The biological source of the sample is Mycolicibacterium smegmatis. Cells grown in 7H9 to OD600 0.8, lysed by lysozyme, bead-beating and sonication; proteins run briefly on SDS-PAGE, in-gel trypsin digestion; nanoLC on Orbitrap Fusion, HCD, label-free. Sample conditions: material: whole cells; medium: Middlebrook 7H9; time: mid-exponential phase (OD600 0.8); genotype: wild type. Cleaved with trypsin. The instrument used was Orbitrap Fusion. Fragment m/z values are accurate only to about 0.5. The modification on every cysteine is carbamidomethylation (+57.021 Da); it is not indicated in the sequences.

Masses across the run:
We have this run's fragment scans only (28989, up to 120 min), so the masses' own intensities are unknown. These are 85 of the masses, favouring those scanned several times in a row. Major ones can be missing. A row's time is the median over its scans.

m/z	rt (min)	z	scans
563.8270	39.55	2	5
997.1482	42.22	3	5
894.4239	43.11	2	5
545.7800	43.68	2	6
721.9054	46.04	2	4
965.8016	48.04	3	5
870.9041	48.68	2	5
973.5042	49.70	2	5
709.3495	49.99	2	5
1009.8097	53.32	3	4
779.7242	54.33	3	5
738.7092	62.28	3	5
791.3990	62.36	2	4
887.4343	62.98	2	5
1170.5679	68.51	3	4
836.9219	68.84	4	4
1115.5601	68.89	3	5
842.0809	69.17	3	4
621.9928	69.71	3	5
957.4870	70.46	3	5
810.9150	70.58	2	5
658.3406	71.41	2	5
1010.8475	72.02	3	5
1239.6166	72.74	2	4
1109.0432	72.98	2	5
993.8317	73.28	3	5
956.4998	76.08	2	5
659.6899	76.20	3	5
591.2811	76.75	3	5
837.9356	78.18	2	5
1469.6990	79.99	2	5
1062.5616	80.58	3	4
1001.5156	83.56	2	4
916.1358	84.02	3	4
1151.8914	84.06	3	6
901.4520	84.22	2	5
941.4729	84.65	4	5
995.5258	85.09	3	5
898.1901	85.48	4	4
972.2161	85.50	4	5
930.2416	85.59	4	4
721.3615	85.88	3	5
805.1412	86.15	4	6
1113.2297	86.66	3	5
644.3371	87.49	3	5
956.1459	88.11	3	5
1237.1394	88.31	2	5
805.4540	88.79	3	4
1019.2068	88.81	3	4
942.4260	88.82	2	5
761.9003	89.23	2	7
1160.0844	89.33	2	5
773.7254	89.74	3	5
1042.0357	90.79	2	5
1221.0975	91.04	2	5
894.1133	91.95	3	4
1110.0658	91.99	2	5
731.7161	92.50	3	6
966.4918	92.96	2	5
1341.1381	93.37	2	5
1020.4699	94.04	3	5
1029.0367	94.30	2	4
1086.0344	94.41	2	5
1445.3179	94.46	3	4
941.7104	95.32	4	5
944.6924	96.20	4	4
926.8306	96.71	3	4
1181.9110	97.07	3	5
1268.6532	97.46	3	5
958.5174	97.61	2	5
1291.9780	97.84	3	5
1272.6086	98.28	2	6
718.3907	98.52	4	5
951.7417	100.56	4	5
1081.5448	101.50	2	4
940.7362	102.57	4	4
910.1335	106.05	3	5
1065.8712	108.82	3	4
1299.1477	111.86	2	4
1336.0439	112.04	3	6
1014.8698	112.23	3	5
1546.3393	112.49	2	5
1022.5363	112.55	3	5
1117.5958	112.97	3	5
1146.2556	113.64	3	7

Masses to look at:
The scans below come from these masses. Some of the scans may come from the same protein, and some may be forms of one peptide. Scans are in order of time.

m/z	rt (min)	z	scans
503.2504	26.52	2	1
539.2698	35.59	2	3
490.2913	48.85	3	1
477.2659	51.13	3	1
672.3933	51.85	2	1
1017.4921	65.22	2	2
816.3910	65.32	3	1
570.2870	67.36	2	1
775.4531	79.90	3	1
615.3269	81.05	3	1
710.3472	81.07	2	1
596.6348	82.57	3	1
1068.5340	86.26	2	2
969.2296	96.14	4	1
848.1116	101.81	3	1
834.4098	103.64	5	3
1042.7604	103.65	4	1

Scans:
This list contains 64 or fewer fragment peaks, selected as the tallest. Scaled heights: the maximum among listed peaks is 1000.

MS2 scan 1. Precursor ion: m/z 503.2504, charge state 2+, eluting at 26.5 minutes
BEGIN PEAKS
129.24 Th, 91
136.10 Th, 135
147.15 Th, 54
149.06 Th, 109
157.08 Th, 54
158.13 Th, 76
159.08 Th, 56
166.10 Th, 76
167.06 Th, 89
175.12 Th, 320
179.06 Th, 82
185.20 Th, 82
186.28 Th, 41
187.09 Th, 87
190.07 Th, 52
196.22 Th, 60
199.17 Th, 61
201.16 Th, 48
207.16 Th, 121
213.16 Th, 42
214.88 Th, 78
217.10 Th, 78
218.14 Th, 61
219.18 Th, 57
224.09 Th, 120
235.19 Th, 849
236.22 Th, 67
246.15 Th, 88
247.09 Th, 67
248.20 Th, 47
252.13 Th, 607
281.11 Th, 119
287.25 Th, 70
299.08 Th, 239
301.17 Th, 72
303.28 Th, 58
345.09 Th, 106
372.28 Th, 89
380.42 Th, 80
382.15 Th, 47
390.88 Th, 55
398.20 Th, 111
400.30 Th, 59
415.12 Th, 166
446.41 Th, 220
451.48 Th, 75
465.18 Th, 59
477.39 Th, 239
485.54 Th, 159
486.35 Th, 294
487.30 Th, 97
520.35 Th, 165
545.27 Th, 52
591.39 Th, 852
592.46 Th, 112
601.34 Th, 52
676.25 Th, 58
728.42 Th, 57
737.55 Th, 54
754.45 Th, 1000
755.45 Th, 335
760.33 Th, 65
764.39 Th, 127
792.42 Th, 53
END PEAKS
Candidates:
- NHYAMTLR (very strong)
Fragment ions: 136.10 [imm(Y)], 157.08 [y1-H2O], 158.13 [y1-NH3], 175.12 [y1], 224.09 [a2], 235.19 [b2-NH3], 252.13 [b2], 372.28 [y3-NH3], 398.20 [b3-NH3], 415.12 [b3], 446.41 [y7++], 486.35 [b4], 487.30 [b4 isotope], 520.35 [y4], 591.39 [y5], 592.46 [y5 isotope], 754.45 [y6], 755.45 [y6 isotope]

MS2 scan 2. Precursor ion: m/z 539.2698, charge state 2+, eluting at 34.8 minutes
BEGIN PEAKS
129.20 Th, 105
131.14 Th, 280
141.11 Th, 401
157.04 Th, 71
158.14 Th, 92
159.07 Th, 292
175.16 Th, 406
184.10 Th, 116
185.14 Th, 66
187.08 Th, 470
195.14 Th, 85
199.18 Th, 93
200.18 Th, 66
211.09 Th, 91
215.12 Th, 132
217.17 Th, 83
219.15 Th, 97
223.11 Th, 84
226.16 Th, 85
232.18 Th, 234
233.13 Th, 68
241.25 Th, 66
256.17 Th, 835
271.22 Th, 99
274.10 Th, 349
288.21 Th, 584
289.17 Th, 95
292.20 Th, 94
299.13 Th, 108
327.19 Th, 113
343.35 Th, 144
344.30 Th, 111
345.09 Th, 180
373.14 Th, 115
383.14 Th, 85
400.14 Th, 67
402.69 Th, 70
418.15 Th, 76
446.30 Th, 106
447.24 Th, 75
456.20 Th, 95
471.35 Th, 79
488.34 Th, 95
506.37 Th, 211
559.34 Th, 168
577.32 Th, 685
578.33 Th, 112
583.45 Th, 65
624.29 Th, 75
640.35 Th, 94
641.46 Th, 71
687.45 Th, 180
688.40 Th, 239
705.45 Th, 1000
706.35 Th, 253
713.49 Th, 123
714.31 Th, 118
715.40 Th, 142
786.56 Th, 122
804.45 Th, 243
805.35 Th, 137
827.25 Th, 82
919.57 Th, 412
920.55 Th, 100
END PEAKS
Candidates:
- SAPSAGGFIDR (strong)
Fragment ions: 131.14 [a2], 141.11 [b2-H2O], 157.04 [y1-H2O], 158.14 [y1-NH3], 159.07 [b2], 175.16 [y1], 256.17 [b3], 402.69 [y8-H2O++], 471.35 [b6], 804.45 [y8-H2O], 805.35 [y8-H2O isotope], 919.57 [y9], 920.55 [y9 isotope]

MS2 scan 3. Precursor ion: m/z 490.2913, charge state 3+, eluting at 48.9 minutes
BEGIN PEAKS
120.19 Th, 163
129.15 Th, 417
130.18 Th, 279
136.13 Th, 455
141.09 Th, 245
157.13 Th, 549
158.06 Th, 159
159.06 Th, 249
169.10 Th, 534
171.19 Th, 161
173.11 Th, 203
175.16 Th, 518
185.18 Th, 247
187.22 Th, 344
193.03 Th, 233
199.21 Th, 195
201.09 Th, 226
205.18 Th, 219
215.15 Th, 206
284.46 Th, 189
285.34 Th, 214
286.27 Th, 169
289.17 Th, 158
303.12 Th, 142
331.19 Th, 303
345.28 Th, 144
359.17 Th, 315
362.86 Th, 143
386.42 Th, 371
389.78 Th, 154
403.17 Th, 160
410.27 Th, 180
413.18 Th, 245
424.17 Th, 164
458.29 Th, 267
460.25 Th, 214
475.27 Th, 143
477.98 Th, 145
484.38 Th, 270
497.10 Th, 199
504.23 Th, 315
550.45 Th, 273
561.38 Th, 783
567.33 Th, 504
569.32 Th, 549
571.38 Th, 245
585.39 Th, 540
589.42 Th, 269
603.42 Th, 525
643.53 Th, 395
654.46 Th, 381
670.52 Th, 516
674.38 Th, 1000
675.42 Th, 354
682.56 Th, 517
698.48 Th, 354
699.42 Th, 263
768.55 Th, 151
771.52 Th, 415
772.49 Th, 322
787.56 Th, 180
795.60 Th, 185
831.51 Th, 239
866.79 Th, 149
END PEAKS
Candidates:
- RAAGGVGLIITEGVR (very strong)
Fragment ions: 129.15 [a1], 157.13 [y1-H2O], 175.16 [y1], 285.34 [b7++], 331.19 [y3], 413.18 [b5], 460.25 [y4], 561.38 [y5], 569.32 [b7], 589.42 [b13-H2O++], 674.38 [y6], 675.42 [y6 isotope], 682.56 [b8], 787.56 [y7], 795.60 [b9]

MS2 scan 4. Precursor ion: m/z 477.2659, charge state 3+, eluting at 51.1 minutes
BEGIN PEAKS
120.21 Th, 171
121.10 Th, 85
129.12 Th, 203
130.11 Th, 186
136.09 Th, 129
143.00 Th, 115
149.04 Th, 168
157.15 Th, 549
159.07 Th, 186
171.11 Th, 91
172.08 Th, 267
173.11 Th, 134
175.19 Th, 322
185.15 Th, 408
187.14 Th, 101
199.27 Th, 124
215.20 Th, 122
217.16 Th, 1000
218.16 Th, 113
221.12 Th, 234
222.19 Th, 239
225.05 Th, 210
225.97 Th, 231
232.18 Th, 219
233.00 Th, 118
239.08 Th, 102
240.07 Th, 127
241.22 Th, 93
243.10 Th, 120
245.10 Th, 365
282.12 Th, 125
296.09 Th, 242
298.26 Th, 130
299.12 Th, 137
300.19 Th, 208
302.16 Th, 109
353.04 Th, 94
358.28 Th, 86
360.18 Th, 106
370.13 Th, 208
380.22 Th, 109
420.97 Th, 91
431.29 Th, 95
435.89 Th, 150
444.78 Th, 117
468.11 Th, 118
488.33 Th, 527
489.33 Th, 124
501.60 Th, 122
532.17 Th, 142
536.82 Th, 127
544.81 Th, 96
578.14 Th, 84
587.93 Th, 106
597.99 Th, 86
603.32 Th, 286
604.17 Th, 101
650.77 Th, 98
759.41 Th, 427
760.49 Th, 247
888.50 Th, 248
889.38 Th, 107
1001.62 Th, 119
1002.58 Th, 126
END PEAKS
Candidates:
- MLIAIEGVDGAGKR (very strong)
Fragment ions: 157.15 [y1-H2O], 175.19 [y1], 217.16 [a2], 245.10 [b2], 302.16 [y6++], 358.28 [b3], 360.18 [y3], 380.22 [y8++], 431.29 [y4], 444.78 [y9++], 488.33 [y5], 489.33 [y5 isotope], 501.60 [y10++], 536.82 [y11++], 603.32 [y6], 604.17 [y6 isotope], 759.41 [y8], 760.49 [y8 isotope], 888.50 [y9], 889.38 [y9 isotope], 1001.62 [y10]

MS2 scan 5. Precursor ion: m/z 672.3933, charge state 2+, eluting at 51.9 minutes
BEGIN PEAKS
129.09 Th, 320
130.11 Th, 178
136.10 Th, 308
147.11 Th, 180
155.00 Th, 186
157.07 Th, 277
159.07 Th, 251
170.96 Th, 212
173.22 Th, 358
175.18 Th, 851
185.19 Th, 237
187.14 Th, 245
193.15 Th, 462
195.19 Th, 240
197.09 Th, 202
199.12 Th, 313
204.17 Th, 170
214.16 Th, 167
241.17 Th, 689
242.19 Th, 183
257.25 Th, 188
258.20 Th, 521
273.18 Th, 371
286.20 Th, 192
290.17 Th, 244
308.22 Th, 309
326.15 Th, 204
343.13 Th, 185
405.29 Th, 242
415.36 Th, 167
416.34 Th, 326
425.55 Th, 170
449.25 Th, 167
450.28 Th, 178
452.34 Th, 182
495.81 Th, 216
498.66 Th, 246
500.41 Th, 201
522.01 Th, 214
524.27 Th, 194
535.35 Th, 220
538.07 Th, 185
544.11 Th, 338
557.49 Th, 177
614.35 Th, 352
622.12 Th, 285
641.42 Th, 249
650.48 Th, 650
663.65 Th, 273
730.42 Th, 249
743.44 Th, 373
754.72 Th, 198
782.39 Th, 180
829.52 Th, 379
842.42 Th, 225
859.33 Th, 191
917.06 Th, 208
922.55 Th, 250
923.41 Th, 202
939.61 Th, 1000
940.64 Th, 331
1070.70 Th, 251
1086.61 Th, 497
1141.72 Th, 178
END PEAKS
Candidates:
- TRFPVEVVAAVR (very strong)
Fragment ions: 157.07 [y1-H2O], 175.18 [y1], 241.17 [b2-NH3], 257.25 [y2-NH3], 258.20 [b2], 405.29 [b3], 416.34 [y4], 544.11 [y10++], 614.35 [y6], 622.12 [y11++], 663.65 [p-H2O++], 730.42 [b6], 743.44 [y7], 829.52 [b7], 842.42 [y8], 922.55 [y9-NH3], 939.61 [y9], 940.64 [y9 isotope], 1070.70 [b10], 1086.61 [y10], 1141.72 [a11]

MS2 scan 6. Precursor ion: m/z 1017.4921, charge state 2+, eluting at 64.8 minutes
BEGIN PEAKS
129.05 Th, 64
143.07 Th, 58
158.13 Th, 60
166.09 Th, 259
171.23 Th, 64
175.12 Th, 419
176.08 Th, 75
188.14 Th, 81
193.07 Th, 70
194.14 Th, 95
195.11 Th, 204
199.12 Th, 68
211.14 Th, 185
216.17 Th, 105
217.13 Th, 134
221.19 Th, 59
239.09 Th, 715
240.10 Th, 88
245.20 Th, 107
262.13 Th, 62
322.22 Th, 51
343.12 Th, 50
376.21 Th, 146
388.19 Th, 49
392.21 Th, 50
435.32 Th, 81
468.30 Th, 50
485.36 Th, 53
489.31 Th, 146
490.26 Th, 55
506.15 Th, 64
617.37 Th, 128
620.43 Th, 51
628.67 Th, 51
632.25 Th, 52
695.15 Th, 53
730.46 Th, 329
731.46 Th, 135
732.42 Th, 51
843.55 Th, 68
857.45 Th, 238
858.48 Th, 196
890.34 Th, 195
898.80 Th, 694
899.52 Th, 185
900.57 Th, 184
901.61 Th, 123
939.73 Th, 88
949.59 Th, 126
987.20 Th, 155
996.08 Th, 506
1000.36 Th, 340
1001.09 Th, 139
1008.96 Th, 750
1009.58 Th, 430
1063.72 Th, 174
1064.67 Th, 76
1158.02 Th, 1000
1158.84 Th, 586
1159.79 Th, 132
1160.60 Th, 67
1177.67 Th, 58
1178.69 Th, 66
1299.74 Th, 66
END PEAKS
Candidates:
- HTPFFNNYRPQFYFR (strong)
Fragment ions: 158.13 [y1-NH3], 175.12 [y1], 211.14 [a2], 221.19 [b2-H2O], 239.09 [b2], 322.22 [y2], 468.30 [y3-NH3], 485.36 [y3], 632.25 [y4], 857.45 [y6], 898.80 [y13++], 1008.96 [p-H2O++], 1177.67 [b9]

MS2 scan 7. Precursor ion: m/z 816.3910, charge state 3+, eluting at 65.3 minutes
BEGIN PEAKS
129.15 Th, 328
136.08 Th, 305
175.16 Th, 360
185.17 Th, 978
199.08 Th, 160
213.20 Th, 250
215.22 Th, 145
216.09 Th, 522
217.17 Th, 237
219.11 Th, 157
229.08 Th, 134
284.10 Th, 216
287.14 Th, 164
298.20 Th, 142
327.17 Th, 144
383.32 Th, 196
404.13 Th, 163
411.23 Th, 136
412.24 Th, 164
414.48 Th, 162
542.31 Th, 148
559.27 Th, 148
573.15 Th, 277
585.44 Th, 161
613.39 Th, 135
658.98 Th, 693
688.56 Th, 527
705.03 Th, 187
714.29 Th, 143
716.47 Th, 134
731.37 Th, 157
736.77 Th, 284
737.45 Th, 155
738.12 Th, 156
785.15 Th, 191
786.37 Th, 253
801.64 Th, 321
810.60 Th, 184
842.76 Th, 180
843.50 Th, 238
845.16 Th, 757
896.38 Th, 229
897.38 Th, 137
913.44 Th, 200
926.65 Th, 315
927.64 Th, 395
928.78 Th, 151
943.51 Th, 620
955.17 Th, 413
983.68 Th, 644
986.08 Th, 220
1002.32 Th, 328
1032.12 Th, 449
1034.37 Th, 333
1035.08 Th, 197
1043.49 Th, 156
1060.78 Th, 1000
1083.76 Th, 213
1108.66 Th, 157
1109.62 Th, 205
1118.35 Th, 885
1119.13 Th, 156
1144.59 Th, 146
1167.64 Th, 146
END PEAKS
Candidates:
- IVDGPGGYSGIDGDEQWAAEVRR (very strong)
Fragment ions: 136.08 [imm(Y)], 175.16 [y1], 185.17 [a2], 213.20 [b2], 412.24 [y3-H2O], 542.31 [y4-NH3], 559.27 [y4], 613.39 [y5-NH3], 658.98 [y11++], 688.56 [y19+++], 716.47 [y12++], 731.37 [a8], 801.64 [y14++], 810.60 [p-H2O+++], 845.16 [y15++], 926.65 [y16++], 955.17 [y17++], 983.68 [y18++], 1032.12 [y19++], 1060.78 [y20++], 1118.35 [y21++], 1144.59 [y9], 1167.64 [y22++]

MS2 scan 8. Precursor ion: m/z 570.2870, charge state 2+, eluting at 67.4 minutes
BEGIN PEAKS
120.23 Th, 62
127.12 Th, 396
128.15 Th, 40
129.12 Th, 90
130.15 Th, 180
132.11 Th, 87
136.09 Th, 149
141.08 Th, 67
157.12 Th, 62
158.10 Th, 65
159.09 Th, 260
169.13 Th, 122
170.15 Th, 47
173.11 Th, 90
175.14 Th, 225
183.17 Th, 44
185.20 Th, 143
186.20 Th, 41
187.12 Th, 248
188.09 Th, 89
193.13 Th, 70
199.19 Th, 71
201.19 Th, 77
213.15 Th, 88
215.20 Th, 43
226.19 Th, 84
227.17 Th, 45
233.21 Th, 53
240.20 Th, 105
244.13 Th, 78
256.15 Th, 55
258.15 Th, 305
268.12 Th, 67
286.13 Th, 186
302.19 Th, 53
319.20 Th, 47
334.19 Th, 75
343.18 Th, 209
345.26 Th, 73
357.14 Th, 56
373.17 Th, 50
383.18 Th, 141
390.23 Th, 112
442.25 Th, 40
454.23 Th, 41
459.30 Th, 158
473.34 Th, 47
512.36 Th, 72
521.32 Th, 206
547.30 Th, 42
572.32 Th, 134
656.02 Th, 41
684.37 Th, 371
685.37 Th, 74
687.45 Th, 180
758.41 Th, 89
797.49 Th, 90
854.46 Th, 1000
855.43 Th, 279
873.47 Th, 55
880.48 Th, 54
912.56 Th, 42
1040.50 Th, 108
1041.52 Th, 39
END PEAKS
Candidates:
- VWGLYMAGSR (very strong)
Fragment ions: 136.09 [imm(Y)], 157.12 [y1-H2O], 158.10 [y1-NH3], 159.09 [imm(W)], 175.14 [y1], 244.13 [y2-H2O], 258.15 [a2], 268.12 [b2-H2O], 286.13 [b2], 302.19 [y3-NH3], 319.20 [y3], 343.18 [b3], 373.17 [y4-NH3], 390.23 [y4], 521.32 [y5], 684.37 [y6], 685.37 [y6 isotope], 797.49 [y7], 854.46 [y8], 855.43 [y8 isotope], 1040.50 [y9], 1041.52 [y9 isotope]

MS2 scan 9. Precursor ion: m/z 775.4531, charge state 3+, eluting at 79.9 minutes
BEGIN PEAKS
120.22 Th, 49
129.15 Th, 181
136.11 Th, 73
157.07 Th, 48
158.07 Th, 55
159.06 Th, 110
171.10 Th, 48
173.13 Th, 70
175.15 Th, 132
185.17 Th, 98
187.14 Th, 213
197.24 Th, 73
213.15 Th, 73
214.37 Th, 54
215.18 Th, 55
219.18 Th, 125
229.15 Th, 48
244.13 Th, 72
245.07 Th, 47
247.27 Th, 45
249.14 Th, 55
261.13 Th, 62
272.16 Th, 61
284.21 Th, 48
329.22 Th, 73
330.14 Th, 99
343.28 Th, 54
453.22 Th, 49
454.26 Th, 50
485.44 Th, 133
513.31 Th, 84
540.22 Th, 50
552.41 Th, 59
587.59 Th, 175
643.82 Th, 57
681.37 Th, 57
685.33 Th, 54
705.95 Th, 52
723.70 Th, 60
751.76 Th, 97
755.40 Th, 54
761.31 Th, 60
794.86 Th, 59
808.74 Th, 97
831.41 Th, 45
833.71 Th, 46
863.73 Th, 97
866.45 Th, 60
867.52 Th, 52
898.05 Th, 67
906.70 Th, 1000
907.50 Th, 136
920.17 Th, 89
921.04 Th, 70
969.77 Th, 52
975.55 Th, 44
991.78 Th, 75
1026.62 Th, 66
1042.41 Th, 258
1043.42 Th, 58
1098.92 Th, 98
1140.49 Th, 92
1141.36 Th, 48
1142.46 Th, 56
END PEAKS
Candidates:
- KITGIPVIGVGSVGLATEFRPGR (very strong)
Fragment ions: 120.22 [imm(F)], 158.07 [y1-NH3], 175.15 [y1], 215.18 [y2-NH3], 329.22 [y3], 343.28 [b3], 485.44 [y4], 513.31 [b5], 751.76 [y15++], 761.31 [y6], 808.74 [y16++], 906.70 [y18++], 991.78 [y20++], 1042.41 [y21++], 1098.92 [y22++]

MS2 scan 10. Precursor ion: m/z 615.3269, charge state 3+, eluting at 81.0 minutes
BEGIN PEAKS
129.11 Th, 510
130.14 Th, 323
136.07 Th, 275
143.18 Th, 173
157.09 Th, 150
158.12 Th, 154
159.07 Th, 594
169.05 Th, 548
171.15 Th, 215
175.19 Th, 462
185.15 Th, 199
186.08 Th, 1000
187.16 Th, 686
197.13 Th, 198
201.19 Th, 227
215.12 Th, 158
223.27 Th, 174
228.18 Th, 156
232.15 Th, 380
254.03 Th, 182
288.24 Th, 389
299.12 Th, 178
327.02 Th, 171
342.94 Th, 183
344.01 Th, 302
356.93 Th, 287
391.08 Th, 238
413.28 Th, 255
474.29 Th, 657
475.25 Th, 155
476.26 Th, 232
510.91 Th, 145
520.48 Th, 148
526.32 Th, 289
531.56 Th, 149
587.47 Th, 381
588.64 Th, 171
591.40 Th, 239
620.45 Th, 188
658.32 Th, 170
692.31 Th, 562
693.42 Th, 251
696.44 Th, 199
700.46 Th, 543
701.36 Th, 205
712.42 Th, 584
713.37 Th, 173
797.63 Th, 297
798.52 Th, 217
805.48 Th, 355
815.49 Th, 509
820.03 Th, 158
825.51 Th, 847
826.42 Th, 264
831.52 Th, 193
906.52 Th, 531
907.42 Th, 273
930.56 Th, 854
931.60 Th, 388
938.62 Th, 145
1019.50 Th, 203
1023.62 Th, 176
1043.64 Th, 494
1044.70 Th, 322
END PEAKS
Candidates:
- RQQLWLITLTDEDGR (very strong)
Fragment ions: 129.11 [a1], 143.18 [b2++], 157.09 [y1-H2O], 158.12 [y1-NH3], 159.07 [imm(W)], 175.19 [y1], 215.12 [y2-NH3], 232.15 [y2], 356.93 [b5++], 413.28 [b3], 476.26 [y4], 520.48 [b8++], 526.32 [b4], 591.40 [y5], 692.31 [y6], 693.42 [y6 isotope], 712.42 [b5], 713.37 [b5 isotope], 805.48 [y7], 825.51 [b6], 826.42 [b6 isotope], 906.52 [y8], 907.42 [y8 isotope], 938.62 [b7], 1019.50 [y9]

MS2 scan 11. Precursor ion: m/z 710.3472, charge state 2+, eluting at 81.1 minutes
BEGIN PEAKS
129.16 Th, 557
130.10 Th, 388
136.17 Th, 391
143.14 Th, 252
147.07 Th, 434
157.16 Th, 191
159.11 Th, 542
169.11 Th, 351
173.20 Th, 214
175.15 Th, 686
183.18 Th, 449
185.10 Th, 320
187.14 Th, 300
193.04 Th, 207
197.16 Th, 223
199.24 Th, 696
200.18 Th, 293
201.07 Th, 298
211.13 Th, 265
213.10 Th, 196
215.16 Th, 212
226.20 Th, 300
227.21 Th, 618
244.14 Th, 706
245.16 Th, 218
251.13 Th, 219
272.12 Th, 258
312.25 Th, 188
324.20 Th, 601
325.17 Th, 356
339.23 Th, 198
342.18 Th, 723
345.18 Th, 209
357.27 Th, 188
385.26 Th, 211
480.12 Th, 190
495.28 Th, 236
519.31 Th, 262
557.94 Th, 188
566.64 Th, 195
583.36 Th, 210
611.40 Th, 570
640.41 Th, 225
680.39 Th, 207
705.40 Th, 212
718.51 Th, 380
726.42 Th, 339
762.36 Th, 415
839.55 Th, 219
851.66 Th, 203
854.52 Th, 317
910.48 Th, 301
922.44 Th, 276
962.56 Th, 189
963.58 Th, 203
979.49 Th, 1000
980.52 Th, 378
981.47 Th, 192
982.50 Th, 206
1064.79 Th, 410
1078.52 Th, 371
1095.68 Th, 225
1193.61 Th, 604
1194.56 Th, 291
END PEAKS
Candidates:
- LLDVGCGWGGMVR (very strong)
Fragment ions: 157.16 [y1-H2O], 159.11 [imm(W)], 175.15 [y1], 199.24 [a2], 227.21 [b2], 324.20 [b3-H2O], 342.18 [b3], 519.31 [y5], 640.41 [b6-H2O], 705.40 [y6], 762.36 [y7], 922.44 [y8], 979.49 [y9], 980.52 [y9 isotope], 1078.52 [y10], 1193.61 [y11], 1194.56 [y11 isotope]

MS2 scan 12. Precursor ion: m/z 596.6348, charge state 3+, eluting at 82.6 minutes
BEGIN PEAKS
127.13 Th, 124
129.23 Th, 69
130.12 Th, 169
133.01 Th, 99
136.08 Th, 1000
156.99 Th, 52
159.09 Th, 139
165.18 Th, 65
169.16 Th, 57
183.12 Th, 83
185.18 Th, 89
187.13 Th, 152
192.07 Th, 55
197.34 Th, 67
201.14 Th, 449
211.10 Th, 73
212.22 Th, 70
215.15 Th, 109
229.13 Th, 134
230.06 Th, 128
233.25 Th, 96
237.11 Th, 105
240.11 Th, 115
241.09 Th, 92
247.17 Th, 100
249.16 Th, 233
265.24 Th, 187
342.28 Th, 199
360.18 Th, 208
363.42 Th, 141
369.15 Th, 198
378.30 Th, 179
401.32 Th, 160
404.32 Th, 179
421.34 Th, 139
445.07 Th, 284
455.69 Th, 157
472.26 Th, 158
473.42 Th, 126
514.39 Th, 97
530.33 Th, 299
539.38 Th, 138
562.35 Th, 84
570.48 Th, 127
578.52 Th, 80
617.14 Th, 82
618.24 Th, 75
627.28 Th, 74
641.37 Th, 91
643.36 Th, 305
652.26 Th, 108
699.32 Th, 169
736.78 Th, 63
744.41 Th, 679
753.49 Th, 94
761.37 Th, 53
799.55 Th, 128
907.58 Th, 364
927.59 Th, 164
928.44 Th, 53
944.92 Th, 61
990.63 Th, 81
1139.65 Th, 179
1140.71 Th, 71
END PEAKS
Candidates:
- EVLFCPDQFLGAHVR (strong)
Fragment ions: 201.14 [a2], 211.10 [b2-H2O], 229.13 [b2], 342.28 [b3], 539.38 [y5], 570.48 [y10++], 652.26 [y6], 799.55 [y7], 927.59 [y8], 928.44 [y8 isotope], 1139.65 [y10], 1140.71 [y10 isotope]

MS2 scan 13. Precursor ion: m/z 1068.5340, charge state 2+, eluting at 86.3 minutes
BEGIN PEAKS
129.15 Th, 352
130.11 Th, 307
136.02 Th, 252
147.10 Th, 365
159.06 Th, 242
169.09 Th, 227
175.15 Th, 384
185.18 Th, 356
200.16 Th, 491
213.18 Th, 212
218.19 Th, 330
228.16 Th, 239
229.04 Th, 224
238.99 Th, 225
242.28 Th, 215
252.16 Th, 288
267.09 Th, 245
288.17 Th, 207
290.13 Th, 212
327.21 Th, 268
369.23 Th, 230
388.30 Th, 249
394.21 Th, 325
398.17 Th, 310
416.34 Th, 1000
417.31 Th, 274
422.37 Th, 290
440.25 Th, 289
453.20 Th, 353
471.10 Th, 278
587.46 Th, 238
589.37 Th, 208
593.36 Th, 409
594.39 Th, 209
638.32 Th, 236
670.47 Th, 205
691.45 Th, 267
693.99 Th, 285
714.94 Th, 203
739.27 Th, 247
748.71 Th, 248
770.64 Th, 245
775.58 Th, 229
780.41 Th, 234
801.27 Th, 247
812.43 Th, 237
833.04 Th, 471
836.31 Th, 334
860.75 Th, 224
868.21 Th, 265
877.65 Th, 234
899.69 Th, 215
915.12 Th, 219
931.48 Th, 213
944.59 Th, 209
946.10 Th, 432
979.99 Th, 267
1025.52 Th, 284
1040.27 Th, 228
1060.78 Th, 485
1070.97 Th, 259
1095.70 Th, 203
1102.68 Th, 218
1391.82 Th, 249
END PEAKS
Candidates:
- NLVEHWDEAVEEVGLPTAK (strong)
Fragment ions: 129.15 [y1-H2O], 147.10 [y1], 159.06 [imm(W)], 200.16 [a2], 218.19 [y2], 228.16 [b2], 327.21 [b3], 416.34 [y4], 417.31 [y4 isotope], 593.36 [b5], 594.39 [b5 isotope]

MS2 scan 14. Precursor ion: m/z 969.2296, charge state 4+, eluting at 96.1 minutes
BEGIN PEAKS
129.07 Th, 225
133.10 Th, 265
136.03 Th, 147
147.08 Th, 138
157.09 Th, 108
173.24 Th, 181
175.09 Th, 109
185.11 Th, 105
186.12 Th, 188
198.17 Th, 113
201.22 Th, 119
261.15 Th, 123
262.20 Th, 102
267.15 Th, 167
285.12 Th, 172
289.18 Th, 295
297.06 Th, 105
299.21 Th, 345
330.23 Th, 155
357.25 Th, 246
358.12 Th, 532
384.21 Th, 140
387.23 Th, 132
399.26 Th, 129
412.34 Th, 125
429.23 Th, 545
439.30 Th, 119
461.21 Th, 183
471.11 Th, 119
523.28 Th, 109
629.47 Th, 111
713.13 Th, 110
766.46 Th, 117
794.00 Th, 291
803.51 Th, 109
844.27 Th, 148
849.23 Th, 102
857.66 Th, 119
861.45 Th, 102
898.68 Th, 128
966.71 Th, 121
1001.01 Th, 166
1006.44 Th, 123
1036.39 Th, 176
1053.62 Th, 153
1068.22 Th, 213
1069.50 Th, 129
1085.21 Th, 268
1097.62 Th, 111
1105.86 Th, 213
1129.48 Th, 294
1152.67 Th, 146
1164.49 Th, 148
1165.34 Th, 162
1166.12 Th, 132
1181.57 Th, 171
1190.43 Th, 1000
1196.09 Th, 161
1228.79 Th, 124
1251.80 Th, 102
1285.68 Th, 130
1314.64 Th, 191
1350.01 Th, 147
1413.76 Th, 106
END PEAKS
Candidates:
- AGCSLADSITAEELQAWKDDHPGAVVVSYVNTTAAVK (strong)
Fragment ions: 129.07 [b2], 136.03 [imm(Y)], 147.08 [y1], 261.15 [a3], 289.18 [b3], 299.21 [y3-H2O], 358.12 [b4-H2O], 461.21 [a5], 803.51 [y8], 966.71 [b18++ or y9], 1036.39 [y20++ or y10-NH3], 1053.62 [y10], 1105.86 [y31+++], 1152.67 [y11], 1164.49 [y22++], 1196.09 [y34+++], 1228.79 [y23++], 1251.80 [y12], 1350.01 [y25++]

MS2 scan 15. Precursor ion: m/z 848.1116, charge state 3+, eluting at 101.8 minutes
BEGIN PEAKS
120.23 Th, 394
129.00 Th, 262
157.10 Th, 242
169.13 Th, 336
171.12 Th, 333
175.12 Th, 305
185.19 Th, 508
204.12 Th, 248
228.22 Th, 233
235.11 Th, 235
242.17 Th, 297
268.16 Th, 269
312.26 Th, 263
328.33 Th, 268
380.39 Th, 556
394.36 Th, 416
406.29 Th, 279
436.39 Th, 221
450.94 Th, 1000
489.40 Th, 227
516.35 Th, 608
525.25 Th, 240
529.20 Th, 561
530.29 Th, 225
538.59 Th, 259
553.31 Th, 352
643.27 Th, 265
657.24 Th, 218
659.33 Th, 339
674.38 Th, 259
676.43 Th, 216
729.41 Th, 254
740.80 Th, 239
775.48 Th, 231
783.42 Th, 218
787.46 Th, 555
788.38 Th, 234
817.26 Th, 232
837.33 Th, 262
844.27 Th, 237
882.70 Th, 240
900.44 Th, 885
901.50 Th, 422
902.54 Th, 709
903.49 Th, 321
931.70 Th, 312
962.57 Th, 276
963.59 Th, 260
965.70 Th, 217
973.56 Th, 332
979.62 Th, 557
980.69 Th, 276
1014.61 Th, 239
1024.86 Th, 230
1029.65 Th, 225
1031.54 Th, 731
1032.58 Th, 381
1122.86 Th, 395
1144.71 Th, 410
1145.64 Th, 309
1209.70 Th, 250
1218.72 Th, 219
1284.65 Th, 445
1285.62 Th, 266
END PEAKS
Candidates:
- LADPVAAWPHSIPTLAGADAVAGWR (strong)
Fragment ions: 157.10 [a2 or y1-H2O], 175.12 [y1], 185.19 [b2], 489.40 [y4], 643.27 [y13++], 659.33 [y6], 902.54 [y9], 903.49 [y9 isotope], 973.56 [y10], 1284.65 [y13], 1285.62 [y13 isotope]

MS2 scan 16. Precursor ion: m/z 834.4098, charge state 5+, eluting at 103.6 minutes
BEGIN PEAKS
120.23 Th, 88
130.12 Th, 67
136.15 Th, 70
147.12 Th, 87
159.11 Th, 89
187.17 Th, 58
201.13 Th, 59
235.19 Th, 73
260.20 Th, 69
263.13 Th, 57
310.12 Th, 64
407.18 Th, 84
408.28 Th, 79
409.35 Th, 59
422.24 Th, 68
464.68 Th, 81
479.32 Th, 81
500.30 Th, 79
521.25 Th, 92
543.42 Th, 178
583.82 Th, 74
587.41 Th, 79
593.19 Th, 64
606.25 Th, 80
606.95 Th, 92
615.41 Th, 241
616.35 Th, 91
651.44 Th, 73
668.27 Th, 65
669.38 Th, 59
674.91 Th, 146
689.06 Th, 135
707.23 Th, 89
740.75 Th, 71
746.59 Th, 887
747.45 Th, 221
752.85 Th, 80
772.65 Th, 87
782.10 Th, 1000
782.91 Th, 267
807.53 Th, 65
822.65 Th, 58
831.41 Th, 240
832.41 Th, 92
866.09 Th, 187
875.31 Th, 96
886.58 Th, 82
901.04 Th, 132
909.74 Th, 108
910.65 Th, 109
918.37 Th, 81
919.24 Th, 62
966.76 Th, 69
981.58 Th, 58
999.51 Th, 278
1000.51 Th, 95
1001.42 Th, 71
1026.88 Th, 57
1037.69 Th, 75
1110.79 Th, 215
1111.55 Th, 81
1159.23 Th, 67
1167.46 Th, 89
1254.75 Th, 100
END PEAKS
Candidates:
- HGDYRDVIESGFDAVSSIGLTEHIGVHNYPAYFNFLK (very strong)
Fragment ions: 120.23 [imm(F)], 130.12 [y1-NH3], 136.15 [imm(Y)], 147.12 [y1], 260.20 [y2], 310.12 [b3], 407.18 [y3], 422.24 [b7++], 500.30 [y8++], 521.25 [y4], 543.42 [b9++], 615.41 [b11++], 651.44 [y5-NH3], 668.27 [y5], 689.06 [b12++], 707.23 [b20+++ or y11++], 746.59 [b13++], 782.10 [b14++], 807.53 [y21+++], 831.41 [y6], 832.41 [y6 isotope], 875.31 [b16++], 910.65 [y15++], 918.37 [b17++], 981.58 [y8-H2O], 999.51 [y8], 1000.51 [y8 isotope], 1110.79 [y19++ or b21++], 1167.46 [y20++]

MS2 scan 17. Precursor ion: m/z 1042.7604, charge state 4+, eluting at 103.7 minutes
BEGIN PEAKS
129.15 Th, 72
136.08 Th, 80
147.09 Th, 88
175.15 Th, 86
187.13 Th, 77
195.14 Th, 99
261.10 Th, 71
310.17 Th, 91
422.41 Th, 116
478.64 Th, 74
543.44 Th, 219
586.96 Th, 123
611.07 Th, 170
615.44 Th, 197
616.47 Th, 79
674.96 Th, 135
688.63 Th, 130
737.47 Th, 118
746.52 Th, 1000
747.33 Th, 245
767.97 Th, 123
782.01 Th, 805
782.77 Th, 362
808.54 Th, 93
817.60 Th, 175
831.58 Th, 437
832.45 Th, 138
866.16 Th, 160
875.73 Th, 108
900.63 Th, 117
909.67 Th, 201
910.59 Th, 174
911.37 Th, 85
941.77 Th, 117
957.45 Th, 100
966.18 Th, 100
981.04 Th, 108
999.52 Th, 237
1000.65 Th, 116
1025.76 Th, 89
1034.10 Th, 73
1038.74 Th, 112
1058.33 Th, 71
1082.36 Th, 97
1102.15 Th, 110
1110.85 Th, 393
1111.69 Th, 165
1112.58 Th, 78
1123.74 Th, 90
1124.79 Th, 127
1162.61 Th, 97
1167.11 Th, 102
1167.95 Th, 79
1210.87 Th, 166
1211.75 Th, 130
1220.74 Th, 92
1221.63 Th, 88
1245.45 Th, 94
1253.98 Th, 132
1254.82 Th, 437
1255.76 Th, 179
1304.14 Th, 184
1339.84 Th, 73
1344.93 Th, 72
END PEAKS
Same neutral mass as scan 16, at another charge and at about the same time. Shared peaks include scan 16's b9++, b11++, b13++, b14++, y1, y6, y8 and y20++.
Candidates:
- HGDYRDVIESGFDAVSSIGLTEHIGVHNYPAYFNFLK (very strong)
Fragment ions: 129.15 [y1-H2O], 136.08 [imm(Y)], 147.09 [y1], 195.14 [b2], 261.10 [y4++], 310.17 [b3], 422.41 [b7++], 478.64 [b8++], 543.44 [b9++], 586.96 [b10++], 615.44 [b11++], 746.52 [b13++], 782.01 [b14++], 831.58 [y6], 832.45 [y6 isotope], 999.52 [y8], 1000.65 [y8 isotope], 1025.76 [y17++], 1082.36 [y18++], 1110.85 [y19++ or b21++], 1162.61 [y9], 1167.11 [y20++], 1210.87 [y21++]

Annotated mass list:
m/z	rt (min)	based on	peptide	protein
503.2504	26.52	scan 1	NHYAMTLR	Cyclopropane fatty-acyl-phospholipid synthase (I7FML1)
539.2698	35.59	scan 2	SAPSAGGFIDR	Cyclopropane fatty-acyl-phospholipid synthase (I7FML1)
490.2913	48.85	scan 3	RAAGGVGLIITEGVR	Oxidoreductase (A0QX14)
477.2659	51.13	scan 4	MLIAIEGVDGAGKR	Thymidylate kinase (A0QTK1)
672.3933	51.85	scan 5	TRFPVEVVAAVR	Oxidoreductase (A0QX14)
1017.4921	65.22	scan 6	HTPFFNNYRPQFYFR	tuf
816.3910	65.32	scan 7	IVDGPGGYSGIDGDEQWAAEVRR	nadA
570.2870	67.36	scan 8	VWGLYMAGSR	Cyclopropane fatty-acyl-phospholipid synthase (I7FML1)
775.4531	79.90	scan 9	KITGIPVIGVGSVGLATEFRPGR	Oxidoreductase (A0QX14)
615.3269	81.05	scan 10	RQQLWLITLTDEDGR	Thioesterase superfamily protein (I7GA35)
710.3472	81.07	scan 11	LLDVGCGWGGMVR	Cyclopropane fatty-acyl-phospholipid synthase (I7FML1)
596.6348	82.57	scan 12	EVLFCPDQFLGAHVR	nadA
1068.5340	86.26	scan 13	NLVEHWDEAVEEVGLPTAK	Cyclopropane fatty-acyl-phospholipid synthase (I7FML1)
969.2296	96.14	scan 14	AGCSLADSITAEELQAWKDDHPGAVVVSYVNTTAAVK	nadA
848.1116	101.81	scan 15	LADPVAAWPHSIPTLAGADAVAGWR	Oxidoreductase (A0QX14)
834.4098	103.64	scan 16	HGDYRDVIESGFDAVSSIGLTEHIGVHNYPAYFNFLK	Cyclopropane fatty-acyl-phospholipid synthase (I7FML1)
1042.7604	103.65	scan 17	HGDYRDVIESGFDAVSSIGLTEHIGVHNYPAYFNFLK	Cyclopropane fatty-acyl-phospholipid synthase (I7FML1)

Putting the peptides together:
- Scans 1, 2, 8, 11, 13, 16 and 17: 6 peptides of Cyclopropane fatty-acyl-phospholipid synthase (MSMEI_6119, I7FML1). These scans cover residues 211-223, 262-298, 319-329, 362-369 and 374-402 of its 437 residues.
- Scans 3, 5, 9 and 15: 4 peptides of Oxidoreductase (MSMEG_3137, A0QX14). These scans cover residues 53-92, 201-212 and 284-306 of its 369 residues.
- Scans 7, 12 and 14: 3 peptides of Quinolinate synthase (nadA, I7G8R1). These scans cover residues 32-54, 126-162 and 186-200 of its 363 residues.